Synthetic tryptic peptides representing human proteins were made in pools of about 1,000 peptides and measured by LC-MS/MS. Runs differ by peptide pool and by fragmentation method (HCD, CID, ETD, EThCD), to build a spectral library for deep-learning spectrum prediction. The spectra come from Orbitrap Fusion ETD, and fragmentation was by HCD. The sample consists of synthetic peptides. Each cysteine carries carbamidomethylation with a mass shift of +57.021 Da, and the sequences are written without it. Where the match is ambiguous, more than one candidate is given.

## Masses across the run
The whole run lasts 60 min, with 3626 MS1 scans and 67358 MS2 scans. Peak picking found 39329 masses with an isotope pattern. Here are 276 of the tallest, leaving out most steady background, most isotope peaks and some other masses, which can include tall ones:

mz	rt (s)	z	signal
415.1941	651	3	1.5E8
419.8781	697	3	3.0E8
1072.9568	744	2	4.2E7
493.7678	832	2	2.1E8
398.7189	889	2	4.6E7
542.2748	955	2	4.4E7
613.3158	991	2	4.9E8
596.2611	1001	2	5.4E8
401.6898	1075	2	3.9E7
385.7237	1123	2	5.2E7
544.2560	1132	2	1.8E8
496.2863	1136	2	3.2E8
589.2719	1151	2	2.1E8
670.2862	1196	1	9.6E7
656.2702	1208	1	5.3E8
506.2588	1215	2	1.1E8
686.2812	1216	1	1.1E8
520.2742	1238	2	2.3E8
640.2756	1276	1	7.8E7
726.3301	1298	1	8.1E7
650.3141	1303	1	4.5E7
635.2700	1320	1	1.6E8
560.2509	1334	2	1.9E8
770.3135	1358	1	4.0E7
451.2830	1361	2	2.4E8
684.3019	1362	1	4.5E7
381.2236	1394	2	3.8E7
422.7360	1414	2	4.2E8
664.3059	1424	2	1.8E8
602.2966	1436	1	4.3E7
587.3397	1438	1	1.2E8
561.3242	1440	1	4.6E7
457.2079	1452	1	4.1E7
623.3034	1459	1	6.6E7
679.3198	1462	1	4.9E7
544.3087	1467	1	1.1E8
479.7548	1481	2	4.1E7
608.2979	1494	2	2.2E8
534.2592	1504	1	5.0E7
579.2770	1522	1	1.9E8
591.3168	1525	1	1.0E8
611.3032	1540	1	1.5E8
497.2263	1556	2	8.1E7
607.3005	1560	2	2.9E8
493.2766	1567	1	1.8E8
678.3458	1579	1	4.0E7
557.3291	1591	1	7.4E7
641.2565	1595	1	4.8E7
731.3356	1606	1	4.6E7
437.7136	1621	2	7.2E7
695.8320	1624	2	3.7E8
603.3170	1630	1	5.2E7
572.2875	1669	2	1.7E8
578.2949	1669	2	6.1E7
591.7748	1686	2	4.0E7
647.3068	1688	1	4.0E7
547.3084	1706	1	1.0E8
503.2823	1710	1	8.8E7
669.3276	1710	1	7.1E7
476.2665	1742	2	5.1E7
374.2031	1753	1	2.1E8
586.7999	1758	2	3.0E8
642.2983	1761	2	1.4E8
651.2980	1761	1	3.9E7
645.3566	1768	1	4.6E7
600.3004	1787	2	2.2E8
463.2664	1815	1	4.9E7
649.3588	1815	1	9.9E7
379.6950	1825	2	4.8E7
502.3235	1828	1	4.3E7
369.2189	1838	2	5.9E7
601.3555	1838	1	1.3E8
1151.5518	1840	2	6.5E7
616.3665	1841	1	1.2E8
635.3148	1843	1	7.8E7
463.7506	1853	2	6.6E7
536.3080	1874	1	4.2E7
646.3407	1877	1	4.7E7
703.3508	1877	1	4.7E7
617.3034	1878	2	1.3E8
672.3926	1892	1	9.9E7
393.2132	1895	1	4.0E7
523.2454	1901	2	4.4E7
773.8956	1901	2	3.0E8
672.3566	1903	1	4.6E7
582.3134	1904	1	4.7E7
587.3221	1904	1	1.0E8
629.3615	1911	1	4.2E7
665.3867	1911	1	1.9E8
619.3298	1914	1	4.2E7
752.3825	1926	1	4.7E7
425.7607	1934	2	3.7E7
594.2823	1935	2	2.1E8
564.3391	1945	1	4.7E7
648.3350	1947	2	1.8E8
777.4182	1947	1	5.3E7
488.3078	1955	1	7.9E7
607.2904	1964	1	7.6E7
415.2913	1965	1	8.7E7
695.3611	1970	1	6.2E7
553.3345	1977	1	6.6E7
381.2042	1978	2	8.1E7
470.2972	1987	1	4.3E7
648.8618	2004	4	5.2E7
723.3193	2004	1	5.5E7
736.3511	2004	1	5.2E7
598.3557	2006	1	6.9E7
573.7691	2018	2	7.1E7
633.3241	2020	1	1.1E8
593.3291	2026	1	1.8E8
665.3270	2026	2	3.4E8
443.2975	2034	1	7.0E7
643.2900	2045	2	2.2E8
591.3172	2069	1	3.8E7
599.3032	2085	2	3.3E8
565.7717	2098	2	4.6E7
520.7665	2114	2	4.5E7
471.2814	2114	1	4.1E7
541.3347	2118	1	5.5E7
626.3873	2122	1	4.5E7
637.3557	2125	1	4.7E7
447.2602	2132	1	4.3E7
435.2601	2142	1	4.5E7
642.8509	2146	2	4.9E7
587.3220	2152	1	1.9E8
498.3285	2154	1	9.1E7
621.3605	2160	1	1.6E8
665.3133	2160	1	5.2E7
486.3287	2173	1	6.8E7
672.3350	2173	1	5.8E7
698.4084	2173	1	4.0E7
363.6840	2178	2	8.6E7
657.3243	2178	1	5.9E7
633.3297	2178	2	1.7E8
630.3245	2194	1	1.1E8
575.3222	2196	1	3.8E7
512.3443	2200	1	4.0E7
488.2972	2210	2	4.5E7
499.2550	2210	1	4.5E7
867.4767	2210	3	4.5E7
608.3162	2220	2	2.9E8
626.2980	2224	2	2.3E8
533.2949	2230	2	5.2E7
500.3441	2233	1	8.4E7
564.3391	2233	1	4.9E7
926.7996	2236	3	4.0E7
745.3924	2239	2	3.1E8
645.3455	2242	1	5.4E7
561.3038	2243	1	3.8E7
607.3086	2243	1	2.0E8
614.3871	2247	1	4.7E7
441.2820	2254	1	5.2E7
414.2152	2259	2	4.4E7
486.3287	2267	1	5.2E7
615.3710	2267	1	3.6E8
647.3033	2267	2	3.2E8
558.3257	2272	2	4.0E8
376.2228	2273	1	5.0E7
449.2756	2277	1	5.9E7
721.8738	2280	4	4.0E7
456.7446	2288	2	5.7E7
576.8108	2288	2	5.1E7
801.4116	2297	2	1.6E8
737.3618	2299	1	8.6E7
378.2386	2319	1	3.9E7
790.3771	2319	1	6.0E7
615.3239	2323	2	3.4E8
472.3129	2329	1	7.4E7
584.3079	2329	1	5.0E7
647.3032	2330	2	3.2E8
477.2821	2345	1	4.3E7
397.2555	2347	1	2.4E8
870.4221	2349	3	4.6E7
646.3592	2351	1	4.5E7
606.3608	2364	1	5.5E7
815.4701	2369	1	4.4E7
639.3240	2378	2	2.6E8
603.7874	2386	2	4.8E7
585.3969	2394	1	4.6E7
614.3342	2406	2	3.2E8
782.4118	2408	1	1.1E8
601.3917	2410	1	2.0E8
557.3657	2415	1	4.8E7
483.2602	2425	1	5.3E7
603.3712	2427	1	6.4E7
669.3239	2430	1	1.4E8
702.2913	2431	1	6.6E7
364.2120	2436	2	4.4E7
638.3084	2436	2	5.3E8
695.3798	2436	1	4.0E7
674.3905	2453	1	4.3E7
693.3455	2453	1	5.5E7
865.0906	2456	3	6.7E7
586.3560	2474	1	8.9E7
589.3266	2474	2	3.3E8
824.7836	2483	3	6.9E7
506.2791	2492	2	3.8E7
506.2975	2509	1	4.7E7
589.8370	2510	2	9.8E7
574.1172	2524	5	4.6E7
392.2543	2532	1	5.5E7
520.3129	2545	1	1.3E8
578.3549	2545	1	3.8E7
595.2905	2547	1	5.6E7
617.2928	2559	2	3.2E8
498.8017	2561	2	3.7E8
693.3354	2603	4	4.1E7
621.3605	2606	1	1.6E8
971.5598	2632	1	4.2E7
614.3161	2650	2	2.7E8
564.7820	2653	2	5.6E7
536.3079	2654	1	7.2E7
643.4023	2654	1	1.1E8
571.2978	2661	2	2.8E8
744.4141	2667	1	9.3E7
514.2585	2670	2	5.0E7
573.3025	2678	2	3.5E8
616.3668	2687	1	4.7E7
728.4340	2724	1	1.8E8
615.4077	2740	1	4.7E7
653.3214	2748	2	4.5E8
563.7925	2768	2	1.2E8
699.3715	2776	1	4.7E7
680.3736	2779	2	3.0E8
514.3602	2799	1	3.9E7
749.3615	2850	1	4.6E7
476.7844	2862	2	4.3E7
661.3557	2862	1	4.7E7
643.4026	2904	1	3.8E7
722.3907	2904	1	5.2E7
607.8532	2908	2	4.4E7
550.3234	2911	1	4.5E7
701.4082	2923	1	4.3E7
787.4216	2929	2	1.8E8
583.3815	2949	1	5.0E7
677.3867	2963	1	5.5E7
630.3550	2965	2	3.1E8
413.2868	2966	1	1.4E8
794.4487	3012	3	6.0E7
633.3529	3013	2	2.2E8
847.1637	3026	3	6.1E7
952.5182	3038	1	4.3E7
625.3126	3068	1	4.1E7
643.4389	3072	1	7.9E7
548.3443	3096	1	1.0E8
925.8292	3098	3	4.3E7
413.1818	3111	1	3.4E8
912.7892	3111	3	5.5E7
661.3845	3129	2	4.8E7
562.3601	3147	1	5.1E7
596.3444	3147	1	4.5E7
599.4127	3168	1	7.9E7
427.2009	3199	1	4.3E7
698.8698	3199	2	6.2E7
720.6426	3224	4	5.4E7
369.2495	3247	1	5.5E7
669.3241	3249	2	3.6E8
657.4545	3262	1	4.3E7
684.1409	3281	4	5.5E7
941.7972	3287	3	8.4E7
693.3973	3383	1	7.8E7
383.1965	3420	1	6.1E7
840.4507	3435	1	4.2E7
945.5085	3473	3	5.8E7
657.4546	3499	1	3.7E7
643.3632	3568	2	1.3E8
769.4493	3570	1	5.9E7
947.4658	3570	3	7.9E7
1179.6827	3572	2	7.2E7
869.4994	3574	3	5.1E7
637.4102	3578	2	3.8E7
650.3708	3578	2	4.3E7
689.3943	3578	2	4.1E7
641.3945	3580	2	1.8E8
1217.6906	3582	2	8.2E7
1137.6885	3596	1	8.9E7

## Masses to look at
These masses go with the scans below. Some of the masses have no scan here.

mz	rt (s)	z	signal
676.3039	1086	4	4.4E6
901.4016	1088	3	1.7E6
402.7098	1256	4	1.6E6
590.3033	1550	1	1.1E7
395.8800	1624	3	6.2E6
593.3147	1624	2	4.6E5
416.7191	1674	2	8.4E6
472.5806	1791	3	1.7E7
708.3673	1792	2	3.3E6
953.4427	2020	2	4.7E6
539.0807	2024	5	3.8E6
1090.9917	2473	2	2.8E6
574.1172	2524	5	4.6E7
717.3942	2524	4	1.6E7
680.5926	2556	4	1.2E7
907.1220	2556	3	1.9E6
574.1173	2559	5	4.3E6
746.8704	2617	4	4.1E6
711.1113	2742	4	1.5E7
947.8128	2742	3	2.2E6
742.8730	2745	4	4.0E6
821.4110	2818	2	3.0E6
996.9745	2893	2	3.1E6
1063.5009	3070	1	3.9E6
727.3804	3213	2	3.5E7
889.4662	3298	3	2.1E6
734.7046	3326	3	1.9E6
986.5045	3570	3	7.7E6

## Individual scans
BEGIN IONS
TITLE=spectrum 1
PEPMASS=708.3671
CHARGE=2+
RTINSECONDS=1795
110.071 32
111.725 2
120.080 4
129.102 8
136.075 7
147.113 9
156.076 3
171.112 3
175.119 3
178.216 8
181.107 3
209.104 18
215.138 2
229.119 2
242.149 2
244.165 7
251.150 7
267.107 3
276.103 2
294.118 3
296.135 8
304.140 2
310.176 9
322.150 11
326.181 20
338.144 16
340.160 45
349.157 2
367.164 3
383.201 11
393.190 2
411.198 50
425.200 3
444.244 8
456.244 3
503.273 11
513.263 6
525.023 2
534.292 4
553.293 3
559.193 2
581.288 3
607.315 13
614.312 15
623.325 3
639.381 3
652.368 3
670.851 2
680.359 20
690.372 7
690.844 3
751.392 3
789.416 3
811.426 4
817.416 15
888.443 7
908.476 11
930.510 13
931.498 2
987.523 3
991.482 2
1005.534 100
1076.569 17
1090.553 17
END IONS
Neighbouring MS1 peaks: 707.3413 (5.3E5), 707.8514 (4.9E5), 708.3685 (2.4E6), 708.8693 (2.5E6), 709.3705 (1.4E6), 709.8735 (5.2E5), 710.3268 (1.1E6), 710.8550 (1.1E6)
Fragment matches: 1005.534 is y10, 411.198 is b4, 340.160 is b3, 110.071 is imm. H, 326.181 is y3, 209.104 is int(HA), 1076.569 is y11, 1090.553 is b11, 614.312 is b12^2+, 607.315 is y12^2+, 383.201 is a4, 908.476 is y9, 322.150 is b3-H2O, 503.273 is y10^2+, 251.150 is int(HL), 811.426 is y8, 987.523 is y10-H2O, 367.164 is int(PPGD), 581.288 is int(PPGDTL), 639.381 is y6, 181.107 is int(HA-CO), 171.112 is y2-H2O, 991.482 is b10, 393.190 is b4-H2O, 670.851 is b13^2+, 215.138 is int(TL)
Ranked matches:
1. TTHAPPGDTLVHLG [high]

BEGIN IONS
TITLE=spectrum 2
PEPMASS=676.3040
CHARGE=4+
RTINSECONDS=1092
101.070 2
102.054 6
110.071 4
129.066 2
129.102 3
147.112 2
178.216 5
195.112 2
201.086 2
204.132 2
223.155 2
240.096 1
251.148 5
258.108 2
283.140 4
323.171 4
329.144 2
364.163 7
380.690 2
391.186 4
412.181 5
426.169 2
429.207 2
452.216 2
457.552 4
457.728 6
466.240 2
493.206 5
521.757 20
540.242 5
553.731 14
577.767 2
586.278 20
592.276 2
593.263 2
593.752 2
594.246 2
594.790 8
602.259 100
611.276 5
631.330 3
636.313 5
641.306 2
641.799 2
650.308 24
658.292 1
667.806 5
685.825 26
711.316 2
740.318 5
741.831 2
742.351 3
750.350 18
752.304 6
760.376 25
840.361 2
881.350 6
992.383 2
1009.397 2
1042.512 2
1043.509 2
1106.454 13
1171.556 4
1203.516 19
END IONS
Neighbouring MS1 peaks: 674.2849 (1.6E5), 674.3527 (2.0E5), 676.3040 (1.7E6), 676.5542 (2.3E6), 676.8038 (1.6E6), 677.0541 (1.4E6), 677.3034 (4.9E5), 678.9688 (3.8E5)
Fragment matches: 602.259 is y10^2+, 685.825 is b13^2+, 760.376 is b7, 650.308 is b12^2+, 521.757 is b10^2+, 586.278 is b11^2+, 1203.516 is y10, 750.350 is b14^2+, 553.731 is y9^2+, 1106.454 is y9, 364.163 is y3, 102.054 is imm. E, 752.304 is y6, 457.728 is b9^2+, 881.350 is y7, 251.148 is b2, 412.181 is int(EPGQ), 493.206 is y4, 611.276 is int(PGQEQA), 540.242 is int(PGQEQ), 391.186 is b11^3+, 323.171 is int(PPQ), 283.140 is int(PGQ), 457.552 is b13^3+, 110.071 is imm. H, 1171.556 is b11, 129.102 is y1-H2O, 631.330 is b6, 742.351 is b7-H2O, 711.316 is int(PPQECV), 992.383 is y8-NH3, 201.086 is int(AE), 741.831 is b14-NH3^2+, 101.070 is imm. Q, 195.112 is int(PP), 223.155 is a2, 577.767 is b11-NH3^2+, 329.144 is int(EQA), 1043.509 is b10 M+1, 641.799 is b12-NH3^2+, 1009.397 is y8, 380.690 is b7^2+, 641.306 is b12-H2O^2+, 147.112 is y1, 1042.512 is b10, 258.108 is int(QE), 592.276 is y5, 593.752 is y10-NH3^2+, 593.263 is y10-H2O^2+, 204.132 is y2, 594.246 is y10-NH3^2+ M+1, 452.216 is int(EPPQ), 240.096 is int(QE-H2O)
Ranked matches:
1. HLATHAEPGQEQAEPPQECVECGK [high]

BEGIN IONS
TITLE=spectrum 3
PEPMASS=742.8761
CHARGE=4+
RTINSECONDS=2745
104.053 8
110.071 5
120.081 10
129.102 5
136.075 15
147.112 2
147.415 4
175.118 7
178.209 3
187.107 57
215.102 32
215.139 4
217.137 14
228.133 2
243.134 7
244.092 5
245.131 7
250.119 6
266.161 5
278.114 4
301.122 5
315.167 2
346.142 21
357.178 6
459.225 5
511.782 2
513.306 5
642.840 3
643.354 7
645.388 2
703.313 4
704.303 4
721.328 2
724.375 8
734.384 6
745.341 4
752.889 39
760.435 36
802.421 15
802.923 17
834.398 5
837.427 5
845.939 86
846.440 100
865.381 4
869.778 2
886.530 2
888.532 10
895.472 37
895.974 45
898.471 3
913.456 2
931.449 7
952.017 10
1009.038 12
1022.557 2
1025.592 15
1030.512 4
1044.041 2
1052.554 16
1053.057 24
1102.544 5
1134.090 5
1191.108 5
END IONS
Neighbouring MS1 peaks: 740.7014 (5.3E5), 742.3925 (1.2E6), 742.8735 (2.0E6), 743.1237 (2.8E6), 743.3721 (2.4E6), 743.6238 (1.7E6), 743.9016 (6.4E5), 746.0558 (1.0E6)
Fragment matches: 846.440 is y14^2+ M+1, 845.939 is y14^2+, 187.107 is a2, 895.974 is y15^2+ M+1, 752.889 is y12^2+, 895.472 is y15^2+, 760.435 is y6, 215.102 is b2, 1053.057 is y18^2+ M+1, 346.142 is b3, 802.923 is y13^2+ M+1, 1052.554 is y18^2+, 1025.592 is y8, 136.075 is imm. Y, 802.421 is y13^2+, 217.137 is int(ML-CO), 1009.038 is y17^2+, 952.017 is y16^2+, 888.532 is y7, 120.081 is imm. F, 104.053 is imm. M, 724.375 is y11^2+, 245.131 is int(ML), 243.134 is int(LE), 175.118 is y1, 250.119 is int(NY-CO), 357.178 is int(LEN), 110.071 is imm. H, 266.161 is int(HK), 244.092 is int(EN), 459.225 is b4, 1134.090 is y19^2+, 837.427 is y21^3+, 513.306 is y8^2+, 1191.108 is y20^2+, 215.139 is int(LE-CO), 865.381 is b7, 278.114 is int(NY), 642.840 is y10^2+, 315.167 is int(SNL), 228.133 is int(NL), 1044.041 is y18-NH3^2+
Ranked matches:
1. DVMLENYSNLVSVGYCVHKPEVIFR [high]

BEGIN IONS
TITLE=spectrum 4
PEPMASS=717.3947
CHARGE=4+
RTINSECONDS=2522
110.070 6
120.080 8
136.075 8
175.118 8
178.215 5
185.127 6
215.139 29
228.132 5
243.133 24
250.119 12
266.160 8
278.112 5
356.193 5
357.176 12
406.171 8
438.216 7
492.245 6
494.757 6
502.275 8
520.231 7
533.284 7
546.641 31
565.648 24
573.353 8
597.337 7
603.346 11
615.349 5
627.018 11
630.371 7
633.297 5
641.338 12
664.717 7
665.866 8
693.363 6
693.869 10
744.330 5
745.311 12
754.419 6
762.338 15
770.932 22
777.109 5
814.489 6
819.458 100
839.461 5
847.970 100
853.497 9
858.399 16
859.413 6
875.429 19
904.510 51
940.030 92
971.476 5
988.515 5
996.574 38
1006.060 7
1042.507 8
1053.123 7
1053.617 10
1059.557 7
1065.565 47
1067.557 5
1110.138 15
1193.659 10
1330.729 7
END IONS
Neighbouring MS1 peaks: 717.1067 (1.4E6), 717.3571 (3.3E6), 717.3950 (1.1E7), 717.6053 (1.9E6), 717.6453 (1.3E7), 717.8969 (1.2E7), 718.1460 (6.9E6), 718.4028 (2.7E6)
Fragment matches: 819.458 is y14^2+, 847.970 is y15^2+, 940.030 is y17^2+, 904.510 is y16^2+, 1065.565 is y9, 996.574 is y18^2+, 546.641 is y14^3+, 215.139 is a2, 243.133 is b2, 565.648 is y15^3+, 770.932 is y13^2+, 875.429 is b7, 858.399 is b7-NH3, 1110.138 is y20^2+, 762.338 is b6, 250.119 is int(NY-CO), 745.311 is b6-NH3, 641.338 is y5, 357.176 is b3, 603.346 is y16^3+, 627.018 is y17^3+, 1053.617 is y19^2+ M+1, 1193.659 is y10, 853.497 is y7, 406.171 is int(NYQ), 266.160 is int(HK), 1042.507 is b9-NH3, 573.353 is int(PPLHK), 136.075 is imm. Y, 175.118 is y1, 665.866 is y11^2+, 597.337 is y10^2+, 664.717 is y18^3+, 1059.557 is b9, 533.284 is y9^2+, 1053.123 is y19^2+, 1330.729 is y11, 520.231 is b4, 754.419 is y6, 185.127 is int(LA), 110.070 is imm. H, 859.413 is b7-NH3 M+1, 492.245 is a4, 356.193 is int(QNL), 744.330 is b6-H2O, 971.476 is b8-NH3, 839.461 is y15-NH3^2+, 228.132 is int(NL), 278.112 is int(NY), 988.515 is b8
Ranked matches:
1. LENYQNLLALGPPLHKPDVISHLER [high]

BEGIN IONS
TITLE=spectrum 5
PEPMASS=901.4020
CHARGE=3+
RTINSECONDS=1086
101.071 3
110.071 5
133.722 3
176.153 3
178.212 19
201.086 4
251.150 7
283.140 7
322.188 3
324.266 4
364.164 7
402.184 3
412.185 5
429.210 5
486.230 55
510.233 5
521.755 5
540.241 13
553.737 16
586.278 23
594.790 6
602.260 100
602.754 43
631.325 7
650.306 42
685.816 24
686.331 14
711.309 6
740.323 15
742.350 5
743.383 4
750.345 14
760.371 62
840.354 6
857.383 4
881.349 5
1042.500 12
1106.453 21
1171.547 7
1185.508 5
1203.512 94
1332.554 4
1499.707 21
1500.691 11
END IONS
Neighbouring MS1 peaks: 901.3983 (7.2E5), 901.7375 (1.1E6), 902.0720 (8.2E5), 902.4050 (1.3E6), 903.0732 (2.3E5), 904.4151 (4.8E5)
Same neutral mass as scan 2, at another charge and at about the same time. Shared peaks include scan 2's b12^2+, b14^2+, y3, y7, y9, y9^2+, y10 and y10^2+.
Fragment matches: 602.260 is y10^2+, 1203.512 is y10, 760.371 is b7, 602.754 is y10^2+ M+1, 650.306 is b12^2+, 586.278 is b11^2+, 1106.453 is y9, 553.737 is y9^2+, 750.345 is b14^2+, 540.241 is int(PGQEQ), 1042.500 is b10, 283.140 is int(PGQ), 251.150 is b2, 1171.547 is b11, 631.325 is b6, 364.164 is y3, 711.309 is int(PPQECV), 412.185 is int(EPGQ), 881.349 is y7, 110.071 is imm. H, 521.755 is b10^2+, 1185.508 is y10-H2O, 1332.554 is y11, 201.086 is int(AE), 322.188 is b3, 101.071 is imm. Q
Ranked matches:
1. HLATHAEPGQEQAEPPQECVECGK [high]

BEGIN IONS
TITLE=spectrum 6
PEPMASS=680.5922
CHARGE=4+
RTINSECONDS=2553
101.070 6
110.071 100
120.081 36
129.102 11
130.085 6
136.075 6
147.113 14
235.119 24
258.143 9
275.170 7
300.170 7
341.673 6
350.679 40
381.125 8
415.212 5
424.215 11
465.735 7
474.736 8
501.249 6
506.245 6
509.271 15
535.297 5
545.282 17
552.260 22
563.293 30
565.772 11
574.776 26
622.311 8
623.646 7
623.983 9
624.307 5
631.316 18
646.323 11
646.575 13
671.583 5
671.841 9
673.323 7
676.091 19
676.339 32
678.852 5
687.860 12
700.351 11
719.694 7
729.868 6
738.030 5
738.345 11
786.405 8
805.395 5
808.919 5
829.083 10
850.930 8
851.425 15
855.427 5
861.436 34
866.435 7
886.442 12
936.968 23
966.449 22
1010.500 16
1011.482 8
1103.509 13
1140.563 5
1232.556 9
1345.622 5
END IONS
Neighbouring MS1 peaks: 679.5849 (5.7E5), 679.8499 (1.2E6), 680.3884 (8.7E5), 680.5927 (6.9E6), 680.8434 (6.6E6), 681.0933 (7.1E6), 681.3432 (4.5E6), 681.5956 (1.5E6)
Fragment matches: 110.071 is imm. H, 350.679 is b7^2+, 120.081 is imm. F, 861.436 is y23^3+, 676.339 is precursor-NH3^4+, 563.293 is b6, 574.776 is b11^2+, 235.119 is b2, 936.968 is y16^2+, 966.449 is y8, 552.260 is y9^2+, 676.091 is precursor-H2O^4+, 631.316 is b12^2+, 545.282 is b6-H2O, 1010.500 is y17^2+, 851.425 is y7, 509.271 is y4, 147.113 is y1, 646.575 is y23^4+ M+1, 1103.509 is y9, 687.860 is b13^2+, 886.442 is y15^2+, 646.323 is y23^4+, 129.102 is y1-H2O, 424.215 is b8^2+, 738.345 is y6, 565.772 is b11-H2O^2+, 700.351 is b7, 829.083 is y22^3+, 1232.556 is y10, 258.143 is y2-NH3, 623.983 is b17^3+ M+1, 622.311 is b12-H2O^2+, 474.736 is b9^2+, 786.405 is y13^2+, 850.930 is y14^2+, 719.694 is y18^3+, 275.170 is y2, 673.323 is y11^2+, 465.735 is b9-H2O^2+, 623.646 is b17^3+, 729.868 is y12^2+, 341.673 is b7-H2O^2+, 101.070 is imm. Q, 501.249 is b10-H2O^2+, 130.085 is y1-NH3, 535.297 is a6, 808.919 is b15^2+, 624.307 is y5, 1140.563 is b21-H2O^2+, 678.852 is b13-H2O^2+, 415.212 is b8-H2O^2+, 805.395 is y21^3+, 1345.622 is y11
Ranked matches:
1. HPAGSLHFTAEILLEHDINDSFQK [high]

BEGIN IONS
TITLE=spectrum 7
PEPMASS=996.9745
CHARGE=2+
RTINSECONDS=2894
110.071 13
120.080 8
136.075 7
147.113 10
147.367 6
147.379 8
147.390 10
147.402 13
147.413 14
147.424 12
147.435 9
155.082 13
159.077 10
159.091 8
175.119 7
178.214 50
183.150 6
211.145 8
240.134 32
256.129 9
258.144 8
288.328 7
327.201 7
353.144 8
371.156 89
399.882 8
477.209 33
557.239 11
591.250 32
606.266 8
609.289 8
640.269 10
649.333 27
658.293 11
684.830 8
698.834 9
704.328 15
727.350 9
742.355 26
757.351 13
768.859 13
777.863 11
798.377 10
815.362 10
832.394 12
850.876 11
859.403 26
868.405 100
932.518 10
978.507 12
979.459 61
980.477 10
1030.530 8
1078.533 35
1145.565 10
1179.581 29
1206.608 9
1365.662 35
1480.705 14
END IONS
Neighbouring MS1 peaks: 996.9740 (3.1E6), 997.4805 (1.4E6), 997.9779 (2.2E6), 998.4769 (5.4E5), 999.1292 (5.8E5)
Fragment matches: 868.405 is y15^2+, 371.156 is int(PGTD), 979.459 is y8, 1365.662 is y11, 1078.533 is y9, 477.209 is y4, 240.134 is b3-H2O, 591.250 is y5, 1179.581 is y10, 859.403 is y15-H2O^2+, 704.328 is y6, 1480.705 is y12, 110.071 is imm. H, 155.082 is int(PG), 832.394 is y7, 557.239 is int(PGTDW), 980.477 is y8 M+1, 159.077 is int(GT), 815.362 is y7-NH3, 256.129 is int(PGT), 211.145 is int(LP), 258.144 is b3, 120.080 is imm. F, 159.091 is imm. W, 136.075 is imm. Y, 183.150 is int(LP-CO)
Ranked matches:
1. GSLPGTDWTVFQINHSAY [high]

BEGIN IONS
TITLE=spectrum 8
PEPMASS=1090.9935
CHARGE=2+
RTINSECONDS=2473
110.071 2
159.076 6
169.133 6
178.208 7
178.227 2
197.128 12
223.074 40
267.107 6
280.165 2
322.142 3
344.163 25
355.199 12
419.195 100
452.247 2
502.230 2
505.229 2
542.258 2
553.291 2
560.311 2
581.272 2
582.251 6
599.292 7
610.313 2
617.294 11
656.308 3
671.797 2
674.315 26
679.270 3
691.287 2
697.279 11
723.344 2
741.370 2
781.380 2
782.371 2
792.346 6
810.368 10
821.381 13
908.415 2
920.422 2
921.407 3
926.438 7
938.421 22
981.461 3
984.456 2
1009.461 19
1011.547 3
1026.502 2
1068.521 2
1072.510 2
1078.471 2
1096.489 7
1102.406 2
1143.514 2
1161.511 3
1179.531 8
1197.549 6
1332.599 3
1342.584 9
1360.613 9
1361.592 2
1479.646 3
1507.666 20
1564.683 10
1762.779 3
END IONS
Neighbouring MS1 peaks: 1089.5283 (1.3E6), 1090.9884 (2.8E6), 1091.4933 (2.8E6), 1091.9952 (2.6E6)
Fragment matches: 419.195 is y4, 223.074 is y2, 674.315 is y7, 344.163 is int(PVM(+15.99)), 938.421 is b8, 1507.666 is b13, 1009.461 is b9, 821.381 is y8, 197.128 is int(PV), 355.199 is y4-CH4SO, 617.294 is y6, 697.279 is b6, 1564.683 is b14, 810.368 is b7, 1360.613 is b12, 1342.584 is b12-H2O, 1179.531 is b11-H2O, 1096.489 is b10, 169.133 is int(PV-CO), 792.346 is b7-H2O, 159.076 is y2-CH4SO, 267.107 is b2, 1197.549 is b11, 582.251 is b5, 322.142 is y3, 1762.779 is b16, 921.407 is b8-NH3, 679.270 is b6-H2O, 981.461 is a9, 656.308 is y7-H2O, 1332.599 is a12, 984.456 is y9, 782.371 is a7, 542.258 is int(PTPVM(+15.99)), 920.422 is b8-H2O, 502.230 is y5-H2O, 1078.471 is b10-H2O, 671.797 is b12-H2O^2+, 110.071 is imm. H, 553.291 is y6-CH4SO, 610.313 is y7-CH4SO
Ranked matches:
1. HESLDDLQASTYFGPTPVM(+15.99)G [high]

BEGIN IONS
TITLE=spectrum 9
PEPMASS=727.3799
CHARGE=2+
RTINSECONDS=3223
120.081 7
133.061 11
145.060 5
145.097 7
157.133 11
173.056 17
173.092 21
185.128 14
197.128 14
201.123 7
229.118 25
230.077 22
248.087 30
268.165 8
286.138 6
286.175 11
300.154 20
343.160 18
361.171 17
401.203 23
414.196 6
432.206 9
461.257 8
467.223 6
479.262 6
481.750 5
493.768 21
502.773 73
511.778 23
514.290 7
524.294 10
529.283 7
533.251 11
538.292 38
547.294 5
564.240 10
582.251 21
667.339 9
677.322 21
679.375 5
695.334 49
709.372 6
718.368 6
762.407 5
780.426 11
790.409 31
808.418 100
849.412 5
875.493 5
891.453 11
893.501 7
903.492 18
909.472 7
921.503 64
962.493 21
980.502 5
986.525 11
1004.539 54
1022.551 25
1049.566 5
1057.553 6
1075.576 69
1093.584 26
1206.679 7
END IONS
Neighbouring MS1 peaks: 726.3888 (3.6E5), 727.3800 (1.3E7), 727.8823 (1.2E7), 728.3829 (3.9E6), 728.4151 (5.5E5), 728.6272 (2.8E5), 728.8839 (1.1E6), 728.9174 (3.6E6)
Fragment matches: 808.418 is b7, 502.773 is b9-H2O^2+, 1075.576 is b10-H2O, 921.503 is b8, 1004.539 is b9-H2O, 695.334 is b6, 538.292 is b10-H2O^2+, 790.409 is b7-H2O, 248.087 is y3, 1093.584 is b10, 1022.551 is b9, 229.118 is int(DL), 511.778 is b9^2+, 401.203 is int(TALD), 230.077 is y3-H2O, 677.322 is b6-H2O, 582.251 is b5, 173.092 is int(TA), 300.154 is int(ALD), 343.160 is y4-H2O, 903.492 is b8-H2O, 173.056 is int(DG), 361.171 is y4, 185.128 is int(AL), 533.251 is y6, 133.061 is y2, 157.133 is int(AL-CO), 286.175 is int(LTA), 780.426 is a7, 564.240 is b5-H2O, 432.206 is y5, 667.339 is a6, 461.257 is b8^2+, 268.165 is int(LTA-H2O), 201.123 is int(TV), 1206.679 is b11, 145.097 is int(TA-CO), 893.501 is a8, 467.223 is b4, 479.262 is int(HDLL), 286.138 is int(LDG), 718.368 is precursor-H2O^2+, 414.196 is y5-H2O, 145.060 is int(DG-CO), 547.294 is b10^2+
Ranked matches:
1. ETVHDLLLTALDGG [high]

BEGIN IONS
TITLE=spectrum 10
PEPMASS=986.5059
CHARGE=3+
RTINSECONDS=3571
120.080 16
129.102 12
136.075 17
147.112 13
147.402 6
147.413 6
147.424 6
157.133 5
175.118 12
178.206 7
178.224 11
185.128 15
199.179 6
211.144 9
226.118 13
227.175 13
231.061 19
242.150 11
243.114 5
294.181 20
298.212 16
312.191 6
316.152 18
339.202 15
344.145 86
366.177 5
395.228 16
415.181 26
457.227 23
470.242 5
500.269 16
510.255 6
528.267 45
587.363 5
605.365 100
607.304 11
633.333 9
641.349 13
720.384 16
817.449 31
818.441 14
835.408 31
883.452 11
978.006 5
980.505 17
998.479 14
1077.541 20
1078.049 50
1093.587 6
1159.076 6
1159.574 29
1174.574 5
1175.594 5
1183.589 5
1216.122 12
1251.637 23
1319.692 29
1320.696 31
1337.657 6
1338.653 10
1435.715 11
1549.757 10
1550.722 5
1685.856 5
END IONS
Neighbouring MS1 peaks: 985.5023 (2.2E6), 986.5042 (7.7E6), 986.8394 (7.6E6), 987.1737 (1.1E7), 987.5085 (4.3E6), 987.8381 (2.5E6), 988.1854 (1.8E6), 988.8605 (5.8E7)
Fragment matches: 605.365 is y5, 344.145 is b3, 1078.049 is y18^2+ M+1, 528.267 is b5, 817.449 is y7, 1320.696 is y11 M+1, 1319.692 is y11, 457.227 is b4, 294.181 is y2, 1077.541 is y18^2+, 231.061 is b2, 316.152 is a3, 980.505 is y8, 136.075 is imm. Y, 395.228 is y3, 720.384 is y6, 120.080 is imm. F, 298.212 is int(IIA), 500.269 is a5, 339.202 is int(PQL), 185.128 is int(IA), 818.441 is y7 M+1, 641.349 is b6, 147.112 is y1, 227.175 is int(II), 226.118 is int(PQ), 129.102 is y1-H2O, 242.150 is int(QL), 883.452 is b8-H2O, 607.304 is int(PQLMH), 211.144 is int(PL), 1093.587 is y9, 312.191 is int(PLT), 1159.076 is y19^2+, 199.179 is int(II-CO), 510.255 is b5-H2O, 470.242 is int(PQLM), 366.177 is int(HLD), 157.133 is int(IA-CO), 587.363 is y5-H2O
Ranked matches:
1. DDIIALYPQLMHLDPEIYPDPLTFK [high]

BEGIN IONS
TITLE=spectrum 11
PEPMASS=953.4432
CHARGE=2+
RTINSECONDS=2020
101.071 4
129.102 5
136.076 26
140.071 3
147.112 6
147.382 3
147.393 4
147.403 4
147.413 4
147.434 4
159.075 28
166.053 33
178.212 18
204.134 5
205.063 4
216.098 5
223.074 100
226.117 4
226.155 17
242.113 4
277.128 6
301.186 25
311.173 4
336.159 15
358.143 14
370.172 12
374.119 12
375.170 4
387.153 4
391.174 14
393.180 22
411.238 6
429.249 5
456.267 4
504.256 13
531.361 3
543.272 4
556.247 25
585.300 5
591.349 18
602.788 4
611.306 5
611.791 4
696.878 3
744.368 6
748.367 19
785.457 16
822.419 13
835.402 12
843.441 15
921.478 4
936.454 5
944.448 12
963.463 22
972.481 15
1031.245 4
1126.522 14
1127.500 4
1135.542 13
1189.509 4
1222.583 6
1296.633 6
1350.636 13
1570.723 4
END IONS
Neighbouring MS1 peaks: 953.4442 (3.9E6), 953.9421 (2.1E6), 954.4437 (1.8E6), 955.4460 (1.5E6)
Fragment matches: 223.074 is y2, 166.053 is y1, 159.075 is b2, 136.076 is imm. Y, 556.247 is y5, 393.180 is y4, 748.367 is int(PKMVEY), 226.155 is int(PK), 972.481 is b10, 336.159 is y3, 843.441 is b9, 1350.636 is b13, 1135.542 is b11, 370.172 is b5-H2O, 1222.583 is b12, 744.368 is b8, 585.300 is int(PKMVE), 216.098 is int(SQ), 375.170 is y4-H2O, 456.267 is int(PKMV), 205.063 is y2-H2O, 1570.723 is b15, 101.071 is imm. Q, 242.113 is b3-H2O, 226.117 is int(GAP), 611.791 is b12^2+, 602.788 is b12-H2O^2+
Ranked matches:
1. GTTGAPKMVEYSQYGLGM(+15.99) [high]

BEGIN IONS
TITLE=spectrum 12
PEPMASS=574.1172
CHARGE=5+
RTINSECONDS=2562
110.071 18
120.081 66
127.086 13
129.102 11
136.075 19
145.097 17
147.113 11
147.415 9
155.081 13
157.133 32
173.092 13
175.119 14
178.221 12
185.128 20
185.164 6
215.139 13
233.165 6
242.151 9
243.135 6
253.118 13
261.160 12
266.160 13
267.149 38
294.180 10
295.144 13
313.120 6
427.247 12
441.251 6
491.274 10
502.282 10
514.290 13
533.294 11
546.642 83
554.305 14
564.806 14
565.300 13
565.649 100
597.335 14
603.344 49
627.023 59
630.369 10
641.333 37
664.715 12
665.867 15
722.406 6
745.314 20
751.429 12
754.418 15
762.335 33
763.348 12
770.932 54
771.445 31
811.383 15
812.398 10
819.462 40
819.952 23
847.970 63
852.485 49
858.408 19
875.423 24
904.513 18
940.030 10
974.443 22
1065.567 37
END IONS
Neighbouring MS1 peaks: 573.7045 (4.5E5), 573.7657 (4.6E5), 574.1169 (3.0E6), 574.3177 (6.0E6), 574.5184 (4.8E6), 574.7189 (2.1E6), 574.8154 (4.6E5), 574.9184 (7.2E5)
The same neutral mass as scan 4, at another charge. The peaks in common include scan 4's y14^3+, y15^2+, y15^3+, y16^2+, y16^3+, y17^2+, y17^3+ and y18^3+.
Fragment matches: 565.649 is y15^3+, 546.642 is y14^3+, 847.970 is y15^2+, 627.023 is y17^3+, 770.932 is y13^2+, 603.344 is y16^3+, 819.462 is y14^2+, 1065.567 is y9, 641.333 is y5, 762.335 is b6, 157.133 is int(LA-CO), 771.445 is y13^2+ M+1, 875.423 is b7, 819.952 is y14^2+ M+1, 745.314 is b6-NH3, 185.128 is int(LA), 858.408 is b7-NH3, 136.075 is imm. Y, 110.071 is imm. H, 904.513 is y16^2+, 754.418 is y6, 665.867 is y11^2+, 597.335 is y10^2+, 554.305 is y4, 175.119 is y1, 155.081 is int(GP), 266.160 is int(HK), 215.139 is a2, 514.290 is y13^3+, 127.086 is int(GP-CO), 763.348 is b6 M+1, 664.715 is y18^3+, 427.247 is y7^2+, 533.294 is y9^2+, 940.030 is y17^2+, 242.151 is int(ALG), 722.406 is y12^2+, 243.135 is b2
Ranked matches:
1. LENYQNLLALGPPLHKPDVISHLER [high]

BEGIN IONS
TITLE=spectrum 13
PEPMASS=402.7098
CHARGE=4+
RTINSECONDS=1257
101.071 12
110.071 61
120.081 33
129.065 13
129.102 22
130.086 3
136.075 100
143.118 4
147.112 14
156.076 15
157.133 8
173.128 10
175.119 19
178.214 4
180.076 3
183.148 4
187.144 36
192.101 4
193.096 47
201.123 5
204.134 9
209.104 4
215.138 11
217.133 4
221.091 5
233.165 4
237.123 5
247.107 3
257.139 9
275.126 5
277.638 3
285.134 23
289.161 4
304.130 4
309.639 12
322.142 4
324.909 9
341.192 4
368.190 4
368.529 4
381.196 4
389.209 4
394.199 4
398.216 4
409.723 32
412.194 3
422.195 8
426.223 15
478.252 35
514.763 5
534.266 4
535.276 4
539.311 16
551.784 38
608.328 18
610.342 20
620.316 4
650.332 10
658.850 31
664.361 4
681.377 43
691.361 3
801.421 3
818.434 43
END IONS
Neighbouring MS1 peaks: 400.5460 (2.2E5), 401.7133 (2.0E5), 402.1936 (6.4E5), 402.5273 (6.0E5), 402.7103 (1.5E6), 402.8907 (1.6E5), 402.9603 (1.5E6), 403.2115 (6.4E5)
Fragment matches: 136.075 is imm. Y, 110.071 is imm. H, 193.096 is int(GY-CO), 681.377 is y6, 818.434 is y7, 551.784 is y9^2+, 187.144 is int(TI-CO), 478.252 is y8^2+, 120.081 is imm. F, 409.723 is y7^2+, 658.850 is y11^2+, 285.134 is int(FH), 610.342 is y5, 175.119 is y1, 608.328 is y10^2+, 539.311 is y4, 426.223 is y3, 129.065 is b2, 101.071 is a2, 215.138 is int(TI), 650.332 is y11-NH3^2+, 257.139 is int(FH-CO), 422.195 is int(FHH), 275.126 is int(HH), 221.091 is int(GY), 289.161 is y2, 322.142 is int(GYT), 535.276 is int(IFHH), 304.130 is int(GYT-H2O), 341.192 is y6^2+, 398.216 is int(IFH), 664.361 is y6-NH3, 368.190 is y9^3+, 368.529 is y9^3+ M+1, 209.104 is int(HA), 801.421 is y7-NH3
Ranked matches:
1. AGYTIFHHAALHNR [high]

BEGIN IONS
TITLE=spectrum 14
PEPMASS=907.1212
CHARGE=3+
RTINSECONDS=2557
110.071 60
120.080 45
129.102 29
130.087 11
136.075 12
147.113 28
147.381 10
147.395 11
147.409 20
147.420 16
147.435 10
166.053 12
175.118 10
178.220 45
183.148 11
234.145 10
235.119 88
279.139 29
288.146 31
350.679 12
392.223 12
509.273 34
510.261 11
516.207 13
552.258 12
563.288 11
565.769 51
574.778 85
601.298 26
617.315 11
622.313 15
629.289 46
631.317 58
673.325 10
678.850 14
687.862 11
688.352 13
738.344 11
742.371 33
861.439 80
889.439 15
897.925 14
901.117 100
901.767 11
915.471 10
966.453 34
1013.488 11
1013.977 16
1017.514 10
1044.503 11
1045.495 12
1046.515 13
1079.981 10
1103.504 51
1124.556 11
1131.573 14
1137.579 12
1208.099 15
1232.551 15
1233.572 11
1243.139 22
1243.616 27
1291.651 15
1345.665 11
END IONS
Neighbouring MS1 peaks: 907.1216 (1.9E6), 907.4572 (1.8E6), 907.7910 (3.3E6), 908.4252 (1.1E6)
The same neutral mass as scan 6, in a different charge state and at about the same time. Shared peaks include scan 6's y4, y6, y8, y9, y9^2+, y10, y11^2+ and y23^3+.
Fragment matches: 901.117 is precursor-H2O^3+, 235.119 is b2, 574.778 is b11^2+, 861.439 is y23^3+, 110.071 is imm. H, 631.317 is b12^2+, 565.769 is b11-H2O^2+, 1103.504 is y9, 120.080 is imm. F, 509.273 is y4, 966.453 is y8, 288.146 is b3-H2O, 129.102 is y1-H2O, 147.113 is y1, 1243.616 is b12-H2O, 1243.139 is y22^2+, 622.313 is b12-H2O^2+, 1291.651 is y23^2+, 1232.551 is y10, 678.850 is b13-H2O^2+, 688.352 is b13^2+ M+1, 350.679 is b7^2+, 552.258 is y9^2+, 510.261 is b10^2+, 687.862 is b13^2+, 563.288 is b6, 1233.572 is y10 M+1, 130.087 is y1-NH3, 738.344 is y6, 673.325 is y11^2+
Ranked matches:
1. HPAGSLHFTAEILLEHDINDSFQK [high]

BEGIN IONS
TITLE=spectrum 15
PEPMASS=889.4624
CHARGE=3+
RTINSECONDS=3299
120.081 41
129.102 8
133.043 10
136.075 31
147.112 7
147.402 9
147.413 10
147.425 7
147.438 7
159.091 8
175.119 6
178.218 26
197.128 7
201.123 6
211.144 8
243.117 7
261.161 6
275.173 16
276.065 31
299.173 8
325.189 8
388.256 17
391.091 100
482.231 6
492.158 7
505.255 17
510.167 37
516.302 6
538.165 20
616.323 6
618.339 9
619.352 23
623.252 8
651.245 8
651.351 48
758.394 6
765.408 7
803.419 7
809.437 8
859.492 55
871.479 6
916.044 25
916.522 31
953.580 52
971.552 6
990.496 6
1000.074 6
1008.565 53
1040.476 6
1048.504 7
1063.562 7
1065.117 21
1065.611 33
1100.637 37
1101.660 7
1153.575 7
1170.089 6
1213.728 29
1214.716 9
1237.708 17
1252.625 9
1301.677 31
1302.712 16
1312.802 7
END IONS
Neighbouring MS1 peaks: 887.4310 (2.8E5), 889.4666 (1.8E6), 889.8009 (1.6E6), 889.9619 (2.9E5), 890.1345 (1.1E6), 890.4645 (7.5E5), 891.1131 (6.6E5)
Fragment matches: 391.091 is b3, 859.492 is y16^2+, 1008.565 is y19^2+, 953.580 is y9, 120.081 is imm. F, 510.167 is a4, 1100.637 is y10, 1065.611 is y20^2+ M+1, 276.065 is b2, 1213.728 is y11, 916.044 is y17^2+, 1065.117 is y20^2+, 538.165 is b4, 505.255 is int(PNGHV), 388.256 is y4, 275.173 is y3, 133.043 is a1, 1214.716 is y11 M+1, 618.339 is int(PNGHVL), 325.189 is int(LPN), 651.245 is b5, 129.102 is y1-H2O, 623.252 is a5, 299.173 is int(LGQ), 211.144 is int(LP), 1312.802 is y12, 147.112 is y1, 971.552 is y18-NH3^2+, 261.161 is int(FL), 201.123 is y2-NH3, 1000.074 is y19-NH3^2+
Ranked matches:
1. CDDFLGQLPNGHVLFPLNLQLGAK [high]

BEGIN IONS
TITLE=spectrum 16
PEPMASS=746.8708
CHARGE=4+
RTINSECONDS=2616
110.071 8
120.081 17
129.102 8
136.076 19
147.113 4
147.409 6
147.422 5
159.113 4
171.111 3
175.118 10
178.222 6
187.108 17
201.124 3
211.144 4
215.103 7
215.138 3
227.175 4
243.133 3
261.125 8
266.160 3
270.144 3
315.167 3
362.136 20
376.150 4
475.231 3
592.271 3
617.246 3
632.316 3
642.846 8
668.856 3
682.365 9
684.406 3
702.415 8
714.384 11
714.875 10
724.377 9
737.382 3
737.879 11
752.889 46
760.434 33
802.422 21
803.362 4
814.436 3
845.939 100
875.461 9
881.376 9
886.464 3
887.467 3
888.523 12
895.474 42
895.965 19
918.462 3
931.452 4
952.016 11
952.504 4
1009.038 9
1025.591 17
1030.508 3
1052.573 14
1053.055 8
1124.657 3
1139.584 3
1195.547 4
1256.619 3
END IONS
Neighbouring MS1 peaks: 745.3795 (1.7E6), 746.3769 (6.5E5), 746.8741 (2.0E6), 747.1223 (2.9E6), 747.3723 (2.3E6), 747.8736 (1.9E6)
Compared with scan 3, the neutral mass is about 15.98 Da heavier. The peaks in common include that scan's y10^2+, y11^2+, y12^2+, y13^2+, y14^2+, y15^2+, y16^2+ and y17^2+. Moved by the same mass: scan 3's b7 to 881.376.
Fragment matches: 845.939 is y14^2+, 752.889 is y12^2+, 895.474 is y15^2+, 760.434 is y6, 802.422 is y13^2+, 362.136 is b3, 136.076 is imm. Y, 895.965 is y15^2+ M+1, 187.108 is a2, 120.081 is imm. F, 1025.591 is y8, 888.523 is y7, 952.016 is y16^2+, 175.118 is y1, 724.377 is y11^2+, 1009.038 is y17^2+, 881.376 is b7, 110.071 is imm. H, 261.125 is int(M(+15.99)L), 642.846 is y10^2+, 215.103 is b2, 1195.547 is b10, 952.504 is y16^2+ M+1, 1124.657 is y9, 315.167 is int(SNL), 266.160 is int(HK), 243.133 is int(LE), 886.464 is y15-H2O^2+, 215.138 is int(LE-CO)
Ranked matches:
1. DVM(+15.99)LENYSNLVSVGYCVHKPEVIFR [high]

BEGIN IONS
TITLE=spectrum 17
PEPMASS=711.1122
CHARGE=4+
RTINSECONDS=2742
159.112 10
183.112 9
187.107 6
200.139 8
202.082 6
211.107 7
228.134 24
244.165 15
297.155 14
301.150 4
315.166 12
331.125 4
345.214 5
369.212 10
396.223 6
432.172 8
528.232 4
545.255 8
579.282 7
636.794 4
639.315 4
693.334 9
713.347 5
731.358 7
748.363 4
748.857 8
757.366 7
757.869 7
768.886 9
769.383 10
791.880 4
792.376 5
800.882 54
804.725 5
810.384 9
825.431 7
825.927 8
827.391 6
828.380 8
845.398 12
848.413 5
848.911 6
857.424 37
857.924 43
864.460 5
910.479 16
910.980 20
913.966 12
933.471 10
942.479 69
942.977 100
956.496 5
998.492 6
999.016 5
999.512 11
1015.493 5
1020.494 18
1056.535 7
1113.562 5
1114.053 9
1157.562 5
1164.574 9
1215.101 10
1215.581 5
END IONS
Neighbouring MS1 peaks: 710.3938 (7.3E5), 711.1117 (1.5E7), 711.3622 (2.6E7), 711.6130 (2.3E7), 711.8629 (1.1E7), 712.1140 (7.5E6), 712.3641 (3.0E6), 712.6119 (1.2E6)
Fragment matches: 942.977 is y16^2+ M+1, 942.479 is y16^2+, 800.882 is y13^2+, 857.924 is y14^2+ M+1, 857.424 is y14^2+, 228.134 is b2, 910.980 is y16-CH4SO^2+ M+1, 1020.494 is y8, 910.479 is y16-CH4SO^2+, 244.165 is y2, 297.155 is b3-H2O, 845.398 is b8, 315.166 is b3, 913.966 is y15^2+, 999.512 is y17^2+ M+1, 769.383 is y13-CH4SO^2+ M+1, 159.112 is int(SV-CO), 933.471 is y16-H2O^2+, 768.886 is y13-CH4SO^2+, 693.334 is y11^2+, 1114.053 is y19^2+ M+1, 825.927 is y14-CH4SO^2+ M+1, 748.857 is y12-NH3^2+, 828.380 is b8-NH3, 200.139 is a2, 432.172 is int(TTDN), 211.107 is b2-NH3, 579.282 is y9^2+, 757.869 is y12^2+ M+1, 731.358 is b7, 825.431 is y14-CH4SO^2+, 757.366 is y12^2+, 396.223 is b4-H2O, 187.107 is int(SV), 827.391 is b8-H2O, 848.911 is y14-NH3^2+, 202.082 is int(NS), 792.376 is y13-NH3^2+, 1015.493 is b10, 345.214 is y3, 956.496 is y8-CH4SO, 999.016 is y17^2+, 1157.562 is y9, 1113.562 is y19^2+, 848.413 is y14-H2O^2+, 713.347 is b7-H2O, 301.150 is int(NSV), 748.363 is y12-H2O^2+, 331.125 is int(TDN), 639.315 is y5, 636.794 is y10^2+, 791.880 is y13-H2O^2+
Ranked matches:
1. INSVTTDNIGLLSQLDHPHFFM(+15.99)TPK [high]

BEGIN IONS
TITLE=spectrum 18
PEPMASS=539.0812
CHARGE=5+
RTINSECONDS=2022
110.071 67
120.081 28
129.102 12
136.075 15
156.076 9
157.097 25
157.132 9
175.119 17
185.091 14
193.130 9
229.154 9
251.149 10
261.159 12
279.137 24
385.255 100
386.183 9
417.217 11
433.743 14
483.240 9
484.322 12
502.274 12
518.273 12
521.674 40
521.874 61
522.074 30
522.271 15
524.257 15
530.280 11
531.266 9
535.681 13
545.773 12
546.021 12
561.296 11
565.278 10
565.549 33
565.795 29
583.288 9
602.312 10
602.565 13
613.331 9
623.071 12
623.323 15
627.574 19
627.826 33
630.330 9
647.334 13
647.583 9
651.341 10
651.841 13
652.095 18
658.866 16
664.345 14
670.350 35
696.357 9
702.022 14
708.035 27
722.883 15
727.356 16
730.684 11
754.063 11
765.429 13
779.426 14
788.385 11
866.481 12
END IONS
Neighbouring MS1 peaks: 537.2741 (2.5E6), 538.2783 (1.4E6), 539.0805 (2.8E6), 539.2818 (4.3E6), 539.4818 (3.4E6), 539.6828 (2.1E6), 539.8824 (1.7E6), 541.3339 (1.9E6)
Fragment matches: 385.255 is y3, 110.071 is imm. H, 521.874 is y24^5+ M+1, 521.674 is y24^5+, 670.350 is y19^3+, 522.074 is y24^5+ M+2, 120.081 is imm. F, 708.035 is y20^3+, 157.097 is a2, 175.119 is y1, 722.883 is y13^2+, 522.271 is y24^5+ M+3, 433.743 is y8^2+, 185.091 is b2, 779.426 is y14^2+, 535.681 is precursor-NH3^5+, 765.429 is y7, 866.481 is y8, 502.274 is y9^2+, 484.322 is y4, 788.385 is b15^2+, 651.341 is y18^3+, 251.149 is int(HL), 193.130 is y3^2+, 483.240 is int(PTFH), 386.183 is int(TFH)
Ranked matches:
1. SPTFHLGDAAHLQAEIHTGSHVPLR [high]

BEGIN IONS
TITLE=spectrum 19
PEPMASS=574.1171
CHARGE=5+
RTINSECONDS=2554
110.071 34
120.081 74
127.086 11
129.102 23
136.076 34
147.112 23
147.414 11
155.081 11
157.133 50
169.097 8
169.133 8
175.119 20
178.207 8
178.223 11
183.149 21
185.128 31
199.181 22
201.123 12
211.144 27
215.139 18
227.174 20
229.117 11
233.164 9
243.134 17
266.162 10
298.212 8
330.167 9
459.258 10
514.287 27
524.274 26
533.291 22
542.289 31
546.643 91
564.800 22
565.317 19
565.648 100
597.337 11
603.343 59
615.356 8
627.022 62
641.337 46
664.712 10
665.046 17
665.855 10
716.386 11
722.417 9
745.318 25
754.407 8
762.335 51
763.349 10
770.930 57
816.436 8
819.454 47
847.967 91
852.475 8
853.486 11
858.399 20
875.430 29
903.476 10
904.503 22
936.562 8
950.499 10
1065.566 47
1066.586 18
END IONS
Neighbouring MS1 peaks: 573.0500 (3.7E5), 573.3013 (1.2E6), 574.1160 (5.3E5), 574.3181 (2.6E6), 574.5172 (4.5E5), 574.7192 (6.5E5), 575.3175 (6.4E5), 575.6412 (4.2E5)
Same precursor as scan 12 and at about the same time. Shared peaks include scan 12's y14^2+, y14^3+, y15^2+, y15^3+, y16^2+, y16^3+, y17^3+ and y18^3+.
Fragment matches: 565.648 is y15^3+, 546.643 is y14^3+, 847.967 is y15^2+, 627.022 is y17^3+, 603.343 is y16^3+, 770.930 is y13^2+, 762.335 is b6, 157.133 is int(LA-CO), 819.454 is y14^2+, 1065.566 is y9, 641.337 is y5, 136.076 is imm. Y, 110.071 is imm. H, 185.128 is int(LA), 875.430 is b7, 211.144 is int(PL), 514.287 is y13^3+, 524.274 is y9-H2O^2+, 745.318 is b6-NH3, 533.291 is y9^2+, 199.181 is int(LL-CO), 904.503 is y16^2+, 183.149 is int(PL-CO), 175.119 is y1, 227.174 is int(LL), 858.399 is b7-NH3, 1066.586 is y9 M+1, 215.139 is a2, 243.134 is b2, 665.046 is y18^3+ M+1, 201.123 is int(IS), 155.081 is int(GP), 127.086 is int(GP-CO), 853.486 is y7, 597.337 is y10^2+, 950.499 is y8-H2O, 266.162 is int(HK), 763.349 is b6 M+1, 665.855 is y11^2+, 664.712 is y18^3+, 722.417 is y12^2+, 298.212 is int(LLA), 754.407 is y6
Ranked matches:
1. LENYQNLLALGPPLHKPDVISHLER [high]

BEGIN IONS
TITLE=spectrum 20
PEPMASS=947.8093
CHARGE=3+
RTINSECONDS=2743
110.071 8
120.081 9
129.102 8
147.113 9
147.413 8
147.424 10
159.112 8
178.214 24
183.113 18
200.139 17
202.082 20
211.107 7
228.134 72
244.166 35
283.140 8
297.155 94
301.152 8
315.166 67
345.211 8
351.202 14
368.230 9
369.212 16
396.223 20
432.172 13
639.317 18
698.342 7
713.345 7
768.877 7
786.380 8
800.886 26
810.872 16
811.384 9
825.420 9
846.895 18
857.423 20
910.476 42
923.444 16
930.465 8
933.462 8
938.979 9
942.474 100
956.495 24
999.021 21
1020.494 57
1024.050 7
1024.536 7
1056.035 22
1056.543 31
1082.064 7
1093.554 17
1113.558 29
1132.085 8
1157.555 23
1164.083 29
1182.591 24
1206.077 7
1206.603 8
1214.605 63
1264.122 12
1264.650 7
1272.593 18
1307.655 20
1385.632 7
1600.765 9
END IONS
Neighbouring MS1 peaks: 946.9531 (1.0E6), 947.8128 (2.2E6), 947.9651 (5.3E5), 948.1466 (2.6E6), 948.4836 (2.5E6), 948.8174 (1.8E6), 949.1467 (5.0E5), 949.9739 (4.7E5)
The same neutral mass as scan 17, at another charge and at about the same time. Shared peaks include scan 17's y5, y8, y9, y13^2+, y14^2+, y16^2+, y17^2+ and y19^2+.
Fragment matches: 942.474 is y16^2+, 297.155 is b3-H2O, 228.134 is b2, 315.166 is b3, 1214.605 is y21^2+, 1020.494 is y8, 910.476 is y16-CH4SO^2+, 244.166 is y2, 1056.543 is y18^2+ M+1, 1164.083 is y20^2+, 1113.558 is y19^2+, 800.886 is y13^2+, 956.495 is y8-CH4SO, 1182.591 is y21-CH4SO^2+, 1157.555 is y9, 1056.035 is y18^2+, 999.021 is y17^2+, 396.223 is b4-H2O, 857.423 is y14^2+, 1307.655 is y23^2+, 202.082 is int(NS), 1272.593 is y10, 639.317 is y5, 200.139 is a2, 1093.554 is b20-NH3^2+, 923.444 is y7, 432.172 is int(TTDN), 1264.122 is y22^2+, 120.081 is imm. F, 825.420 is y14-CH4SO^2+, 1600.765 is y13, 147.113 is y1, 786.380 is y6, 110.071 is imm. H, 933.462 is y16-H2O^2+, 283.140 is int(NSV-H2O), 1132.085 is y20-CH4SO^2+, 345.211 is y3, 301.152 is int(NSV), 129.102 is y1-H2O, 713.345 is b7-H2O, 1206.077 is y21-NH3^2+, 1024.050 is y18-CH4SO^2+, 1024.536 is y18-CH4SO^2+ M+1, 768.877 is y13-CH4SO^2+, 211.107 is b2-NH3
Ranked matches:
1. INSVTTDNIGLLSQLDHPHFFM(+15.99)TPK [high]

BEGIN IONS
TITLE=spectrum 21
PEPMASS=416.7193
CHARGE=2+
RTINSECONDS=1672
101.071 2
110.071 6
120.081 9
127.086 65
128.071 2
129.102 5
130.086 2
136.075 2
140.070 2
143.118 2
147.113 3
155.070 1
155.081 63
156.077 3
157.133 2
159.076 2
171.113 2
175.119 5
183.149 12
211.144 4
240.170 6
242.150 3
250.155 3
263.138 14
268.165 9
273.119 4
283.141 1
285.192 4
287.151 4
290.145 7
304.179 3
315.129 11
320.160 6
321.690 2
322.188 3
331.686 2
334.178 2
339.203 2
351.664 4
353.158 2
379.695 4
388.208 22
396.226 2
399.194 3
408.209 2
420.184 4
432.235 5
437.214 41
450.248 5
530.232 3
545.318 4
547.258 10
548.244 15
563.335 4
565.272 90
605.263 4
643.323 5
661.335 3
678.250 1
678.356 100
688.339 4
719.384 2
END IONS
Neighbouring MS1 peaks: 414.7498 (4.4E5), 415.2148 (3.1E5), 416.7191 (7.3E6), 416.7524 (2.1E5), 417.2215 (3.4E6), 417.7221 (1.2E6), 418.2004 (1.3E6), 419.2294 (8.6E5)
Fragment matches: 678.356 is y5, 565.272 is y4, 127.086 is a2, 155.081 is b2, 437.214 is y3, 388.208 is y6^2+, 548.244 is y4-NH3, 183.149 is int(PL-CO), 547.258 is y4-H2O, 268.165 is b3, 120.081 is imm. F, 290.145 is y2, 240.170 is a3, 432.235 is int(QFR), 211.144 is int(PL), 379.695 is y6-NH3^2+, 273.119 is y2-NH3, 545.318 is int(LQFR), 420.184 is y3-NH3, 242.150 is int(LQ), 304.179 is int(FR), 250.155 is b3-H2O, 661.335 is y5-NH3, 396.226 is b4, 408.209 is precursor-NH3^2+, 101.071 is imm. Q, 339.203 is int(PLQ), 283.141 is y4^2+
Ranked matches:
1. GPLQFRD [high]

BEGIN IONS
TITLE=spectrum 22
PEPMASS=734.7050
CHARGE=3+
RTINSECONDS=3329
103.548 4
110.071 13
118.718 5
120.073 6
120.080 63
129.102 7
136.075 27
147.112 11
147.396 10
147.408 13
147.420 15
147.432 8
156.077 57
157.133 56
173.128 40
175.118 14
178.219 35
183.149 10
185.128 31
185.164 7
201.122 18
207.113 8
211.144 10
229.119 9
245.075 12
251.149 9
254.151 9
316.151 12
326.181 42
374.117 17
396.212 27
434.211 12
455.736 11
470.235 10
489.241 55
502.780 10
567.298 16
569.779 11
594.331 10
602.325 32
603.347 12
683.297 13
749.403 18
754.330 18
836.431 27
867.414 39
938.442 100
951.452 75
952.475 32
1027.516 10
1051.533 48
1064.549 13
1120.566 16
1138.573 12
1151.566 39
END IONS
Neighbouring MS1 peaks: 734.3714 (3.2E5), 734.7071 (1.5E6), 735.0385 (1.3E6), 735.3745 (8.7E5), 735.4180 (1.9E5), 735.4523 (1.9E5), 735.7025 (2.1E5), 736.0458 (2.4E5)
Fragment matches: 938.442 is b10, 951.452 is y8, 120.080 is imm. F, 156.077 is y1, 157.133 is a2, 489.241 is y4, 1051.533 is b11, 326.181 is y3, 173.128 is int(IS-CO), 1151.566 is y10, 867.414 is b9, 602.325 is y5, 185.128 is b2, 836.431 is y7, 136.075 is imm. Y, 201.122 is int(IS), 749.403 is y6, 1120.566 is b12-H2O, 1064.549 is y9, 110.071 is imm. H, 1138.573 is b12, 316.151 is int(SLD), 434.211 is b9^2+, 569.779 is b12^2+, 229.119 is int(LD), 251.149 is y2-H2O
Ranked matches:
1. ALGTAAHNMAISLDSFLYGLH [high]

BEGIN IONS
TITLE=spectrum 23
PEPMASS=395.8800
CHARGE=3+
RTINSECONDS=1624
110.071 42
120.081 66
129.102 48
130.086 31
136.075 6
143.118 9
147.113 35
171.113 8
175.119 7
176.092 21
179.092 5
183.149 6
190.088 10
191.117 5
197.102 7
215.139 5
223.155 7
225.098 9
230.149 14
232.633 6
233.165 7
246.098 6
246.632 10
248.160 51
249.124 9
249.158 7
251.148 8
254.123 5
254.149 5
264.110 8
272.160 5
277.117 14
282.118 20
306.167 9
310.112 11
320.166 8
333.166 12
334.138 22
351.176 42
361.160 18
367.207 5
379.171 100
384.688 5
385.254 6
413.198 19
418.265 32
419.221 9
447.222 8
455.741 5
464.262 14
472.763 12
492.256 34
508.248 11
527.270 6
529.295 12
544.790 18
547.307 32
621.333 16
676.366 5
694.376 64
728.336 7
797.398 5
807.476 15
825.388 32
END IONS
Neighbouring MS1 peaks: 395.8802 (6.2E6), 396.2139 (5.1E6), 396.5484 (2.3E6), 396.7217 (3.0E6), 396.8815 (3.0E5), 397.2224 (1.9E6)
Fragment matches: 379.171 is b4, 120.081 is imm. F, 694.376 is y6, 248.160 is y2, 129.102 is y1-H2O, 351.176 is a4, 110.071 is imm. H, 147.113 is y1, 492.256 is b5, 418.265 is y4, 547.307 is y5, 825.388 is b8, 130.086 is y1-NH3, 334.138 is int(FEG), 282.118 is int(GSH), 413.198 is b8^2+, 544.790 is y10^2+, 361.160 is b4-H2O, 230.149 is y2-H2O, 277.117 is int(FE), 464.262 is a5, 529.295 is y5-H2O, 472.763 is y8^2+, 246.632 is b5^2+, 190.088 is b4^2+, 143.118 is int(GI-CO), 225.098 is int(SH), 249.124 is int(FE-CO), 320.166 is b6^2+, 447.222 is int(IFEG), 251.148 is int(HI), 171.113 is int(GI), 264.110 is int(GSH-H2O), 197.102 is int(SH-CO), 249.158 is y2 M+1, 223.155 is int(HI-CO), 797.398 is a8, 272.160 is int(GIT), 254.149 is int(GIT-H2O), 676.366 is y6-H2O, 215.139 is int(IT), 384.688 is b7^2+
Ranked matches:
1. PGSHIFEGITK [high]

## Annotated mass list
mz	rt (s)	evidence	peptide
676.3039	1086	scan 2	HLATHAEPGQEQAEPPQECVECGK
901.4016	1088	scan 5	HLATHAEPGQEQAEPPQECVECGK
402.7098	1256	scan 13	AGYTIFHHAALHNR
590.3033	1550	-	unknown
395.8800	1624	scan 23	PGSHIFEGITK
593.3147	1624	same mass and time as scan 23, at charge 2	PGSHIFEGITK
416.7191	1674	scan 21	GPLQFRD
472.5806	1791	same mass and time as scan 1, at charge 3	TTHAPPGDTLVHLG
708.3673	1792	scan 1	TTHAPPGDTLVHLG
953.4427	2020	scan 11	GTTGAPKMVEYSQYGLGM(+15.99)
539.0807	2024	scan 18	SPTFHLGDAAHLQAEIHTGSHVPLR
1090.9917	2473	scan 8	HESLDDLQASTYFGPTPVM(+15.99)G
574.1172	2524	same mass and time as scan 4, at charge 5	LENYQNLLALGPPLHKPDVISHLER
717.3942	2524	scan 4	LENYQNLLALGPPLHKPDVISHLER
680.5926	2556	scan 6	HPAGSLHFTAEILLEHDINDSFQK
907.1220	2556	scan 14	HPAGSLHFTAEILLEHDINDSFQK
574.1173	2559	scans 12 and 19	LENYQNLLALGPPLHKPDVISHLER
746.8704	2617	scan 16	DVM(+15.99)LENYSNLVSVGYCVHKPEVIFR
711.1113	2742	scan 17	INSVTTDNIGLLSQLDHPHFFM(+15.99)TPK
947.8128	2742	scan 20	INSVTTDNIGLLSQLDHPHFFM(+15.99)TPK
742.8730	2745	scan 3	DVMLENYSNLVSVGYCVHKPEVIFR
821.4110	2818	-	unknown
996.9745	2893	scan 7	GSLPGTDWTVFQINHSAY
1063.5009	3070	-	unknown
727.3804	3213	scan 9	ETVHDLLLTALDGG
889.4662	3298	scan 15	CDDFLGQLPNGHVLFPLNLQLGAK
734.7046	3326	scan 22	ALGTAAHNMAISLDSFLYGLH
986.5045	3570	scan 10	DDIIALYPQLMHLDPEIYPDPLTFK